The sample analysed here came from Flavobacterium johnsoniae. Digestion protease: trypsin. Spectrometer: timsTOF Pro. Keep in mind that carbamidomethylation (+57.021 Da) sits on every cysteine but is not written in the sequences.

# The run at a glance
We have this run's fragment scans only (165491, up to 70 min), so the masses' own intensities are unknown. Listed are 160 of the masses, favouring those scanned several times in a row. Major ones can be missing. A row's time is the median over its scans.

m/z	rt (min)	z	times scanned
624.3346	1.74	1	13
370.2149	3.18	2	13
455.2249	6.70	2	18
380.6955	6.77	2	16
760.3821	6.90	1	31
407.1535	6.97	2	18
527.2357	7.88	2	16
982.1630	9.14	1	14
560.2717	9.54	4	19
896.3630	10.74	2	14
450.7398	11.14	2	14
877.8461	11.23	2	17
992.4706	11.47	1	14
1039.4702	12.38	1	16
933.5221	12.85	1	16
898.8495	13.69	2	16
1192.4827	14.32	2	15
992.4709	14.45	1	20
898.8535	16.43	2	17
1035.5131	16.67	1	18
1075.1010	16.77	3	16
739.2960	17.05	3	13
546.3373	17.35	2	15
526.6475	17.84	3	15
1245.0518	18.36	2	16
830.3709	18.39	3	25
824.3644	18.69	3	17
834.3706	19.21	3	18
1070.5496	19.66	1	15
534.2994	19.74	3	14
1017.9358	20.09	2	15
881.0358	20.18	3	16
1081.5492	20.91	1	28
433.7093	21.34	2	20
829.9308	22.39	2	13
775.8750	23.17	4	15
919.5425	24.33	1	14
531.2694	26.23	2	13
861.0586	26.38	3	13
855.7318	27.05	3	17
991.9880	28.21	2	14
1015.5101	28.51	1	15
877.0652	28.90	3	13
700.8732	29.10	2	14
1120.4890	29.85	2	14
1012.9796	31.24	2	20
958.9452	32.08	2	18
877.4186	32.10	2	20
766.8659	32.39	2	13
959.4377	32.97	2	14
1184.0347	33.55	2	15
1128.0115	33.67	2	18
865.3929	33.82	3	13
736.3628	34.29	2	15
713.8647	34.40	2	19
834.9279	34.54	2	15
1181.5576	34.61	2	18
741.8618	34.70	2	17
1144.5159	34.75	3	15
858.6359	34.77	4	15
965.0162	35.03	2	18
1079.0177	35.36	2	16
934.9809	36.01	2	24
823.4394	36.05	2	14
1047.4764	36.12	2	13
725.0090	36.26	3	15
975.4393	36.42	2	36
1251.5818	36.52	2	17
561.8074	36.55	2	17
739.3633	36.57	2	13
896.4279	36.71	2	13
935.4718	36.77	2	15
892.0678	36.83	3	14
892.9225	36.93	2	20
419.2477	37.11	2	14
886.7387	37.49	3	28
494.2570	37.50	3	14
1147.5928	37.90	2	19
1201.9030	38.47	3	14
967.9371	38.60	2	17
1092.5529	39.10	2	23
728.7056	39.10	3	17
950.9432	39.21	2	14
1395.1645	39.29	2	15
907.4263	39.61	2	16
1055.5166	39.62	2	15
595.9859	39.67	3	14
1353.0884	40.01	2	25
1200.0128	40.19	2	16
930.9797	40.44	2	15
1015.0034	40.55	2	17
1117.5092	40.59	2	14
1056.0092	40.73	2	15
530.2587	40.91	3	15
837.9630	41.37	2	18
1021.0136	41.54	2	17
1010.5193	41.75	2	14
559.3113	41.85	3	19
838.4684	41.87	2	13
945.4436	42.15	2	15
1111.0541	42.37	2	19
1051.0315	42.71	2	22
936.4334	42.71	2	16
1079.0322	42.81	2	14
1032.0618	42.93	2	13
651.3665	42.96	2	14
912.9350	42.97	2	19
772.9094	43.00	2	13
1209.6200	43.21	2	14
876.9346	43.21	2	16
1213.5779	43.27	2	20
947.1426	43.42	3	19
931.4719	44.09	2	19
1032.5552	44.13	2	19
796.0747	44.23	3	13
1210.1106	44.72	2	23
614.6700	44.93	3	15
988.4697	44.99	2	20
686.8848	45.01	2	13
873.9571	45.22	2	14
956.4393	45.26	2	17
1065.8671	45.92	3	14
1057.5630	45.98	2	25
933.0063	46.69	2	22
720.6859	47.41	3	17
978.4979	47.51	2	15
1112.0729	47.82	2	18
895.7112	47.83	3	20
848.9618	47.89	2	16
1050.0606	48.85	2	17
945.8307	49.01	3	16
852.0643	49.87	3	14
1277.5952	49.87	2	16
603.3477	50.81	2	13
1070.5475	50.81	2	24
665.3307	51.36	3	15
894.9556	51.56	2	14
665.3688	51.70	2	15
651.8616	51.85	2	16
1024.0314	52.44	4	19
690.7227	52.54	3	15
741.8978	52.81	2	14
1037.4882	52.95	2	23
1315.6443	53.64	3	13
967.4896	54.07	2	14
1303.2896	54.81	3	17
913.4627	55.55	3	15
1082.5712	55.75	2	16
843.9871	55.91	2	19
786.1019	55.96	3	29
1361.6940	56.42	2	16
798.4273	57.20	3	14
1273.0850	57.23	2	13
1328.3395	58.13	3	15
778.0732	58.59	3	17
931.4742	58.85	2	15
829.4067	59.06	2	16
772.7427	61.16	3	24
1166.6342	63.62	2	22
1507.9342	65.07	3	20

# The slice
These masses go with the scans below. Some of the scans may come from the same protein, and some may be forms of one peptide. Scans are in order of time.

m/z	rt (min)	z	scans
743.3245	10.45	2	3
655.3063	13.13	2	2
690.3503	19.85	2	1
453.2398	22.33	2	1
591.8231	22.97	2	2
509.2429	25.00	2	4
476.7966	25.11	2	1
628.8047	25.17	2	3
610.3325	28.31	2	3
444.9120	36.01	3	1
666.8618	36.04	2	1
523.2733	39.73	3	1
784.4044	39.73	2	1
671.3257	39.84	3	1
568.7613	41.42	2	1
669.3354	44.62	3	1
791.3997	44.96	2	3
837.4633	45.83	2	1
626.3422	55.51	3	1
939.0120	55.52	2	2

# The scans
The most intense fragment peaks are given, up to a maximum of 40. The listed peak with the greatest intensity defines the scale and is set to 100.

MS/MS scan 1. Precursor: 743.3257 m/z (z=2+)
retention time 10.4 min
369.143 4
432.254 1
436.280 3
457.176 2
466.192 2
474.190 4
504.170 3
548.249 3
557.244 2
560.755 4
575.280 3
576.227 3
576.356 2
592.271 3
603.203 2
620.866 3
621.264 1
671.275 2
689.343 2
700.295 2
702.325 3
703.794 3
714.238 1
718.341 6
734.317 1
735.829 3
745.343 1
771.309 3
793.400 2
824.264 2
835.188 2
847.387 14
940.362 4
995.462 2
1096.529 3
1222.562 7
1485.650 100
ID: unknown

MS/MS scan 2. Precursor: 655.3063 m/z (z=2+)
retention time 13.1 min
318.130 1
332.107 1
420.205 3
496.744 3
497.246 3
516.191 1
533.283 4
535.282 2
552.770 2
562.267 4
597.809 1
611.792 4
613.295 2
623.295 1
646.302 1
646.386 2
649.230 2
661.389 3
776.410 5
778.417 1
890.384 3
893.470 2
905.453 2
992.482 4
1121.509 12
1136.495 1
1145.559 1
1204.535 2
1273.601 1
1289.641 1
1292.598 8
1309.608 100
ID: STESEDKINMR
How sure: 0.99
Next best: none close
Protein: Guanylate kinase (gmk, A5FLY8)
Interpreted peaks: b3 318.13; SED internal 332.11; y3 420.21; y8++ 496.74; b5-H2O 516.19; y4 533.28; y10++ 611.79; precursor-H2O++ 646.30; b6 649.23; y5 661.39; y6 776.41; y7 905.45; y8 992.48; y9 1121.51; precursor 1309.61

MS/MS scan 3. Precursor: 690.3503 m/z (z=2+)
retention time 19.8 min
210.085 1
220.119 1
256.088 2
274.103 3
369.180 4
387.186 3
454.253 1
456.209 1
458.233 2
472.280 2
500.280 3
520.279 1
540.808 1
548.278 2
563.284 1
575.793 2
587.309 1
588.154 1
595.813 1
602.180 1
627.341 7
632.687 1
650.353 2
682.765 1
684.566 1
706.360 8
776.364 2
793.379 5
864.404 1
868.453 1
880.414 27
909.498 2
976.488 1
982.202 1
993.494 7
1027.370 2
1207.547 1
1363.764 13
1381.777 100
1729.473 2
ID: KAMVAYESIPDR
How sure: 0.35
Next best: NGTLISSGTGQTSR with an M+1 precursor [0.35]
Protein: Integrase catalytic domain-containing protein (SAMN05444388_102291, A0A1M5IY86), if the peptide is right
Interpreted peaks for the leading candidate: y3-H2O 369.18; y4 500.28; y5 587.31; b7-NH3 776.36; b7 793.38; b8 880.41; b9-NH3 976.49; b9 993.49

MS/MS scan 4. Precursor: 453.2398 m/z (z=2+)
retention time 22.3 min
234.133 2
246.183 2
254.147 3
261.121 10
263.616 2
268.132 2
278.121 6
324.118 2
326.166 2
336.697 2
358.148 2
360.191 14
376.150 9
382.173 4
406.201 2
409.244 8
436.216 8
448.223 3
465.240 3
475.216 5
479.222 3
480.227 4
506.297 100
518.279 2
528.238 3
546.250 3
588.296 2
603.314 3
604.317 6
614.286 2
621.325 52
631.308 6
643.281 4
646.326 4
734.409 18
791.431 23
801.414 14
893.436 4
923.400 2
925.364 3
ID: NGIDPYVK
How sure: 0.99
Next best: none close
Protein: Pyridoxine 5'-phosphate synthase (pdxJ, A5FJ95)
Interpreted peaks: y2 246.18; b3-NH3 268.13; PYV internal 360.19; DPY internal 376.15; b4-H2O 382.17; y3 409.24; DPYV internal 475.22; b5-H2O 479.22; y4 506.30; y5-H2O 603.31; y5 621.33; y6 734.41; y7 791.43

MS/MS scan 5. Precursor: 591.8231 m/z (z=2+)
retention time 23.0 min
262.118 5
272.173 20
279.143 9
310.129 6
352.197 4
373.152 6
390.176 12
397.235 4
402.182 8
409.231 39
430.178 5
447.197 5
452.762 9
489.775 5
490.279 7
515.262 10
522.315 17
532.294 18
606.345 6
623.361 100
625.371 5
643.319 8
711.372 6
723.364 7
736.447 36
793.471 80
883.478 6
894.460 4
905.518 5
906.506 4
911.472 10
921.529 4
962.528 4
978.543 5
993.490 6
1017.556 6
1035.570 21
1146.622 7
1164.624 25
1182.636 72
ID: FGGQGITIHPR
How sure: 0.99
Next best: none close
Protein: Pyridoxine 5'-phosphate synthase (pdxJ, A5FJ95)
Interpreted peaks: b3 262.12; y2 272.17; TIH internal 352.20; b4-NH3 373.15; b4 390.18; y7++ 397.24; y3 409.23; b5-NH3 430.18; b5 447.20; y9++ 489.78; y4 522.32; y5 623.36; b7-H2O 643.32; y6 736.45; y7 793.47; a9 883.48; b9 911.47; y8 921.53; y9 978.54; y10-H2O 1017.56; y10 1035.57; precursor 1182.64

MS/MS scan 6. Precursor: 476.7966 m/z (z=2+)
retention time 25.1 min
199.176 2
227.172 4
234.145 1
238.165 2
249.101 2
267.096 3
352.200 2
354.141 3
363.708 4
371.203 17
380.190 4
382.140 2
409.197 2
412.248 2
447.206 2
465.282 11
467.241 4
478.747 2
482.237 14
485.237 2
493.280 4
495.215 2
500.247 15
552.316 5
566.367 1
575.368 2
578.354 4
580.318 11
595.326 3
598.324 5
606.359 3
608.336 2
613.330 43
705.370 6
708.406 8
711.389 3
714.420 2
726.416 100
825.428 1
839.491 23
ID: LILLEHSK
How sure: 0.99
Next best: none close
Protein: Peptidase family S33 (Fjoh_0689, A5FM48)
Interpreted peaks: b2 227.17; y2 234.15; EHS internal 354.14; y6++ 363.71; y3 371.20; LEH internal 380.19; y4-H2O 482.24; LLEH internal 493.28; y4 500.25; y5-H2O 595.33; y5 613.33; y6-H2O 708.41; y6 726.42; y7 839.49

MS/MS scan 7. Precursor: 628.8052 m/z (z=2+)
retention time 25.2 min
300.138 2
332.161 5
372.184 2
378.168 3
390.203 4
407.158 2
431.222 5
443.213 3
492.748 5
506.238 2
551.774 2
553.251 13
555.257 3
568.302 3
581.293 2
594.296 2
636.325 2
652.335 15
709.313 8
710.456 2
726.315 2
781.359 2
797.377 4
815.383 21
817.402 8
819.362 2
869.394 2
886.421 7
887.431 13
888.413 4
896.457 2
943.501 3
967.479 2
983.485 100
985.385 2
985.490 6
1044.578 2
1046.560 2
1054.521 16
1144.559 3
ID: AMAPAYVYDQK
How sure: 0.99
Next best: none close
Protein: Peptidase family S33 (Fjoh_0689, A5FM48)
Interpreted peaks: MAP internal 300.14; PAY internal 332.16; y3-H2O 372.18; VYD internal 378.17; y3 390.20; YDQ internal 407.16; y4 553.25; PAYVY internal 594.30; y5 652.34; y6-H2O 797.38; y6 815.38; y7-NH3 869.39; y7 886.42; y8 983.49; y9 1054.52

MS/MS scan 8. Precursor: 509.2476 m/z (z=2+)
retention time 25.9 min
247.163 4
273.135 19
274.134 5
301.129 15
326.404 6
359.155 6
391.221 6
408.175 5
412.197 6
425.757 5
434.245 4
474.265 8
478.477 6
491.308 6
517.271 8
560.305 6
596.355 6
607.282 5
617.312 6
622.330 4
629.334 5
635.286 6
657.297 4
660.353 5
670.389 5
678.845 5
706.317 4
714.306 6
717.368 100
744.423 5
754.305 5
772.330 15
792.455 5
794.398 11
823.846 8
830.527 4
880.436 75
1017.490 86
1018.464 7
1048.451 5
ID: HYGWLDAR
How sure: 0.99
Next best: none close
Protein: Peptidase family S33 (Fjoh_0689, A5FM48)
Interpreted peaks: a2 273.14; b2 301.13; y4 474.27; y5 660.35; y6 717.37; b6 772.33; y7 880.44; precursor 1017.49

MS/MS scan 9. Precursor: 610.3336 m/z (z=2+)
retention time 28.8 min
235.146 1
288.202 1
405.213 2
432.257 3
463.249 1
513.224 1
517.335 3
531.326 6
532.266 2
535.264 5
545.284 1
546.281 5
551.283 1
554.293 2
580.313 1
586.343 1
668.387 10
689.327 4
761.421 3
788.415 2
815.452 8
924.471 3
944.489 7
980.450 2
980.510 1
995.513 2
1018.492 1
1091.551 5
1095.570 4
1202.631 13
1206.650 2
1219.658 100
ID: KFEFHVGSIR
How sure: 0.99
Next best: none close
Protein: Membrane associated serine protease, rhomboid family (SAMN05444388_11432, A0A1M6XYG3)
Interpreted peaks: y2 288.20; b3 405.21; y4 432.26; y5 531.33; b4-NH3 535.26; y9++ 546.28; y6 668.39; b5 689.33; b6 788.42; y7 815.45; y8 944.49; y9 1091.55; precursor 1219.66

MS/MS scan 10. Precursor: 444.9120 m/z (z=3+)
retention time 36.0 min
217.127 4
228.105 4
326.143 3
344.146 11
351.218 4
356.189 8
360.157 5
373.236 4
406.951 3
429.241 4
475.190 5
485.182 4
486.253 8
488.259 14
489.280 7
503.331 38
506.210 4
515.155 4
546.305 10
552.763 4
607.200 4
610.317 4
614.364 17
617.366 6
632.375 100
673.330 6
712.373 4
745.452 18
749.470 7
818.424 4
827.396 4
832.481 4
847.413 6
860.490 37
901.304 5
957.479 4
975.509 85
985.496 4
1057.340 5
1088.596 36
ID: LMIDDIESLRK
How sure: 0.99
Next best: none close
Protein: Peptidase family S33 (Fjoh_0689, A5FM48)
Interpreted peaks: IDD internal 344.15; MID internal 360.16; y6++ 373.24; MIDD internal 475.19; y8++ 488.26; y4 503.33; y10++ 610.32; y5-H2O 614.36; y5 632.38; y6 745.45; y7 860.49; y8 975.51; y9 1088.60

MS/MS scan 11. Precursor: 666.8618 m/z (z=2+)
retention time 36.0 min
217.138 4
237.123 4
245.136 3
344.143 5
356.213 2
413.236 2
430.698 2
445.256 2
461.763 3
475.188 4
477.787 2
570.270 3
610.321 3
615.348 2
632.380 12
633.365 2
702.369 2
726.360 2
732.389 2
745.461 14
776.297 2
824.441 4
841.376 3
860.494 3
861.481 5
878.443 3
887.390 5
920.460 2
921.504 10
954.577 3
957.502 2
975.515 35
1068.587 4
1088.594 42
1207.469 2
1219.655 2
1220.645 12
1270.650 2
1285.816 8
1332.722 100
The same neutral mass as scan 10, at another charge and at about the same time. Recurring here: that scan's y5, y6, y7, y8, y9 and y10++.
ID: LMIDDIESLRK
How sure: 0.99
Next best: none close
Protein: Peptidase family S33 (Fjoh_0689, A5FM48)
Interpreted peaks: a2 217.14; b2 245.14; MIDD internal 475.19; b5-H2O 570.27; y10++ 610.32; y5-NH3 615.35; y5 632.38; y6 745.46; y7 860.49; y8-H2O 957.50; y8 975.52; y9 1088.59; y10 1219.66; precursor 1332.72

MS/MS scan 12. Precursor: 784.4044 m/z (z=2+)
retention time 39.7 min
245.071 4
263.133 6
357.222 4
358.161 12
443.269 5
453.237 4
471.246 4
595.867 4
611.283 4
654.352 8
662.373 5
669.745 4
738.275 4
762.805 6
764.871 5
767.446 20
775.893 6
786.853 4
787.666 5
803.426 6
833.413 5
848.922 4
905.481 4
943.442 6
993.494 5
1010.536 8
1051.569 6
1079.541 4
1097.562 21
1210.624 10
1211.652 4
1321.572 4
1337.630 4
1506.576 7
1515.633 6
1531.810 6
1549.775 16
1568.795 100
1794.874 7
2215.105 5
ID: EDIISNEIGELAHK
How sure: 0.90
Next best: none close
Protein: Peptidase family S33 (Fjoh_0689, A5FM48)
Interpreted peaks: b3 358.16; b4-H2O 453.24; b4 471.25; y6 654.35; y12++ 662.37; y7 767.45; precursor-NH3++ 775.89; y9-NH3 993.49; y9 1010.54; y10-H2O 1079.54; y10 1097.56; y11 1210.62

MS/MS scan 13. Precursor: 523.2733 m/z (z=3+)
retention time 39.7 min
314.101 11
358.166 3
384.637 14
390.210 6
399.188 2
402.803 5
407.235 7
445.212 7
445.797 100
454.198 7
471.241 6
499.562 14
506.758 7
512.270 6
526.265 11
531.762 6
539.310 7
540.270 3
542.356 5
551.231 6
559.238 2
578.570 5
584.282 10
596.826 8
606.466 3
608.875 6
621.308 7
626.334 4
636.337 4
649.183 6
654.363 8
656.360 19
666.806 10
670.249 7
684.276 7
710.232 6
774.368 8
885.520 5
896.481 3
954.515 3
Same neutral mass as scan 12, in a different charge state and at about the same time. The peaks in common include that scan's b3, b4 and y6.
ID: EDIISNEIGELAHK
How sure: 0.90
Next best: none close
Protein: Peptidase family S33 (Fjoh_0689, A5FM48)
Interpreted peaks: b3 358.17; b4 471.24; b5-H2O 540.27; y11-H2O++ 596.83; y6-H2O 636.34; y6 654.36; y8 896.48

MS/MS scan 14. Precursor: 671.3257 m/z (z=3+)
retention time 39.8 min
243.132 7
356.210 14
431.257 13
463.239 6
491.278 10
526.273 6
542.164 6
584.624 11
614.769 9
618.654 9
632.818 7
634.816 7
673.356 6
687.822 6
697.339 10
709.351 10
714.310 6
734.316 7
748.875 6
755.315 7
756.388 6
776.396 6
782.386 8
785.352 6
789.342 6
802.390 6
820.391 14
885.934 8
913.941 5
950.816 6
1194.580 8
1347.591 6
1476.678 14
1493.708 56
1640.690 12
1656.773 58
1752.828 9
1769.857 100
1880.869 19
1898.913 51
ID: IELYTEAFAHQYDLGNK
How sure: 0.90
Next best: none close
Protein: Pyridoxine 5'-phosphate synthase (pdxJ, A5FJ95)
Interpreted peaks: b2 243.13; y4 431.26; y12-H2O++ 687.82; y6 709.35; b7-H2O 802.39; y7-NH3 820.39; y13-NH3 1476.68; y13 1493.71; y14 1656.77; y15-NH3 1752.83; y15 1769.86; y16-H2O 1880.87; y16 1898.91

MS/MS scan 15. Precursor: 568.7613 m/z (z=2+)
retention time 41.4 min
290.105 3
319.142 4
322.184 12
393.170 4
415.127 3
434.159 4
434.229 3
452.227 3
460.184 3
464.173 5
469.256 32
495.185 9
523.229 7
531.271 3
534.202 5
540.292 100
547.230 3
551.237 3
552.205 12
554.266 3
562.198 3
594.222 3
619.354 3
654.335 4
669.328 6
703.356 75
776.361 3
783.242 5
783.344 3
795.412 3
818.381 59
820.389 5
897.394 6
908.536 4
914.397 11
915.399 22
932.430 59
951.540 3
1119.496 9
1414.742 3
ID: GFNDYAFFR
How sure: 0.99
Next best: none close
Protein: Membrane associated serine protease, rhomboid family (SAMN05444388_11432, A0A1M6XYG3)
Interpreted peaks: b3 319.14; y2 322.18; b4 434.16; y3-NH3 452.23; y3 469.26; y4 540.29; y5 703.36; y6 818.38; y7-NH3 915.40; y7 932.43

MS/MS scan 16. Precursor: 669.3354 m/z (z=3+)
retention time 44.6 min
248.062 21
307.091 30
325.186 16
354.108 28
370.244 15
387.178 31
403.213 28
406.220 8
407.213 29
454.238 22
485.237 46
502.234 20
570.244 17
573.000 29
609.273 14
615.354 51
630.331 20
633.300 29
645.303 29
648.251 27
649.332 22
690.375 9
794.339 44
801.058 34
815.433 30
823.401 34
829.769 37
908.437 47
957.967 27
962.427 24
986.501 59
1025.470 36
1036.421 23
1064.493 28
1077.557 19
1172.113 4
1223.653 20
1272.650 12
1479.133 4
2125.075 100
ID: LTQGNSTINGLLWSDMQK
How sure: 0.60
Next best: none close
Protein: Peptidase family S33 (Fjoh_0689, A5FM48), if the peptide is right
Interpreted peaks: b3-H2O 325.19; y6 794.34; b8 815.43; y15-H2O++ 823.40; b10 986.50; y9 1077.56

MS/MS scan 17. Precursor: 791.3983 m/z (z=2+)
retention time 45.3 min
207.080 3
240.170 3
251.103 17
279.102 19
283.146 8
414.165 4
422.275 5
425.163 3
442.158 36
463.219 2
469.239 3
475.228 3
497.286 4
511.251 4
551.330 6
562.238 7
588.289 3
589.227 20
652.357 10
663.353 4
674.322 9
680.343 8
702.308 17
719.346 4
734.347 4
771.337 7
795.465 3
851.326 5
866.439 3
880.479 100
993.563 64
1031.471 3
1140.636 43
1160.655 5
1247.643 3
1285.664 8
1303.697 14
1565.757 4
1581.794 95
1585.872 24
ID: DYYFISLEEFKK
How sure: 0.99
Next best: none close
Protein: Guanylate kinase (gmk, A5FLY8)
Interpreted peaks: a2 251.10; b2 279.10; a3 414.17; y3 422.28; b3 442.16; y8++ 497.29; b4 589.23; y10++ 652.36; a5 674.32; b5 702.31; b6-H2O 771.34; y7 880.48; y8 993.56; b8 1031.47; y9 1140.64; y10-H2O 1285.66; y10 1303.70; precursor 1581.79

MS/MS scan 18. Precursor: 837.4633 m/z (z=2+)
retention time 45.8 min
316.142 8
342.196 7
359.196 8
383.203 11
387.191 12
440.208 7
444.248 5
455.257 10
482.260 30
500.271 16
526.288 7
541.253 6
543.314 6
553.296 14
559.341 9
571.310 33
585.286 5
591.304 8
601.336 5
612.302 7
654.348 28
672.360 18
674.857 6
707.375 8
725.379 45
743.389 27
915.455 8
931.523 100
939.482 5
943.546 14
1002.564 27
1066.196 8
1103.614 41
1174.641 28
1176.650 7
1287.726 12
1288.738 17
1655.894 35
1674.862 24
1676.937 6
ID: ASVELATAPQFDAIIK
How sure: 0.90
Next best: none close
Protein: Guanylate kinase (gmk, A5FLY8)
Interpreted peaks: b4 387.19; b5-H2O 482.26; b5 500.27; a6 543.31; b6-H2O 553.30; y5 559.34; b6 571.31; b7-H2O 654.35; b7 672.36; b8-H2O 725.38; b8 743.39; y8 931.52; y9 1002.56; y10 1103.61; y11 1174.64; y12 1287.73; y12 13C 1288.74

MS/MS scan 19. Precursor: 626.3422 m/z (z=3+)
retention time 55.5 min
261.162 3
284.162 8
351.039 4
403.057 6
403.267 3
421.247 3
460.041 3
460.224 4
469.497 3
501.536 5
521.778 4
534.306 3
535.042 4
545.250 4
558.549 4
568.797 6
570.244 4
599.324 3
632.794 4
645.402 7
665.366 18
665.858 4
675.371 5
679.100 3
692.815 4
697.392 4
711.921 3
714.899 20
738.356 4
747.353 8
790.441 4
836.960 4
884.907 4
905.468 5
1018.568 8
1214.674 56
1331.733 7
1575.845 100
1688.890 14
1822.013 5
ID: TSIFVDPVLEMIEGAKK
How sure: 0.99
Next best: none close
Protein: Pyridoxine 5'-phosphate synthase (pdxJ, A5FJ95)
Interpreted peaks: IF internal 261.16; b3-H2O 284.16; y4 403.27; y11-NH3++ 599.32; y6 645.40; y12++ 665.37; y13++ 714.90; y8 905.47; y9 1018.57; y11 1214.67; y14 1575.85

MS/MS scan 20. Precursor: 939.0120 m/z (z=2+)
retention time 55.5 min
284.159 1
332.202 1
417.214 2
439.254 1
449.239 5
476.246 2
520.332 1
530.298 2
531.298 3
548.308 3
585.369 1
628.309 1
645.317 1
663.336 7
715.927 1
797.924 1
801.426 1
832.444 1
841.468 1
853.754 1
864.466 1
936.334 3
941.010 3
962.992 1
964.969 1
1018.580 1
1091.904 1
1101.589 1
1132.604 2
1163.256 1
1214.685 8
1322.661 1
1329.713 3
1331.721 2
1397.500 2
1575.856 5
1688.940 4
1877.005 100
The same neutral mass as scan 19, in a different charge state and at about the same time. The peaks in common include scan 19's y9, y11 and y14.
ID: TSIFVDPVLEMIEGAKK
How sure: 0.90
Next best: none close
Protein: Pyridoxine 5'-phosphate synthase (pdxJ, A5FJ95)
Interpreted peaks: b3-H2O 284.16; PVLE internal 439.25; b4 449.24; b5-H2O 530.30; b5 548.31; b6-H2O 645.32; b6 663.34; y9 1018.58; b10 1101.59; y11 1214.69; y12 1329.71; y14 1575.86; y15 1688.94; precursor 1877.01

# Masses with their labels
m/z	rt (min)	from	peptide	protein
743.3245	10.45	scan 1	no label	-
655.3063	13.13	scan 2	STESEDKINMR	gmk
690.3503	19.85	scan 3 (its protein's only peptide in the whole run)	KAMVAYESIPDR (only a guess)	Integrase catalytic domain-containing protein (A0A1M5IY86), if the peptide is right (rests on one peptide)
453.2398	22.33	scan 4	NGIDPYVK	pdxJ
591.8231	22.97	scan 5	FGGQGITIHPR	pdxJ
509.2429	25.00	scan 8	HYGWLDAR	Peptidase family S33 (A5FM48)
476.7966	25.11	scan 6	LILLEHSK	Peptidase family S33 (A5FM48)
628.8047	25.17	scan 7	AMAPAYVYDQK	Peptidase family S33 (A5FM48)
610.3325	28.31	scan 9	KFEFHVGSIR	Membrane associated serine protease, rhomboid family (A0A1M6XYG3)
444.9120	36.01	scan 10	LMIDDIESLRK	Peptidase family S33 (A5FM48)
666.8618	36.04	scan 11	LMIDDIESLRK	Peptidase family S33 (A5FM48)
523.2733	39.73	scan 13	EDIISNEIGELAHK	Peptidase family S33 (A5FM48)
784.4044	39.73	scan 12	EDIISNEIGELAHK	Peptidase family S33 (A5FM48)
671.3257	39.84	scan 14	IELYTEAFAHQYDLGNK	pdxJ
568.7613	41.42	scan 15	GFNDYAFFR	Membrane associated serine protease, rhomboid family (A0A1M6XYG3)
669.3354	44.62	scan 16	LTQGNSTINGLLWSDMQK (uncertain)	Peptidase family S33 (A5FM48), if the peptide is right
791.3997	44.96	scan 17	DYYFISLEEFKK	gmk
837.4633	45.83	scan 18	ASVELATAPQFDAIIK	gmk
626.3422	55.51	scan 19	TSIFVDPVLEMIEGAKK	pdxJ
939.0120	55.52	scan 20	TSIFVDPVLEMIEGAKK	pdxJ

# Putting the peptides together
- Scans 2, 17 and 18: 3 peptides of Guanylate kinase (gmk, A5FLY8). These scans cover residues 52-63, 140-150 and 154-169 of its 190 residues.
- Scans 4, 5, 14, 19 and 20: 4 peptides of Pyridoxine 5'-phosphate synthase (pdxJ, A5FJ95). These scans cover residues 35-45, 128-144 and 150-174 of its 237 residues.
- Scans 6, 7, 8, 10, 11, 12 and 13: 5 peptides of Peptidase family S33 (Fjoh_0689, A5FM48). These scans cover residues 100-110, 197-207, 256-269 and 276-291 of its 303 residues. Scan 16 may belong here too.
- Scans 9 and 15: 2 peptides of Membrane associated serine protease, rhomboid family (SAMN05444388_11432, A0A1M6XYG3). These scans cover residues 19-37 of its 212 residues.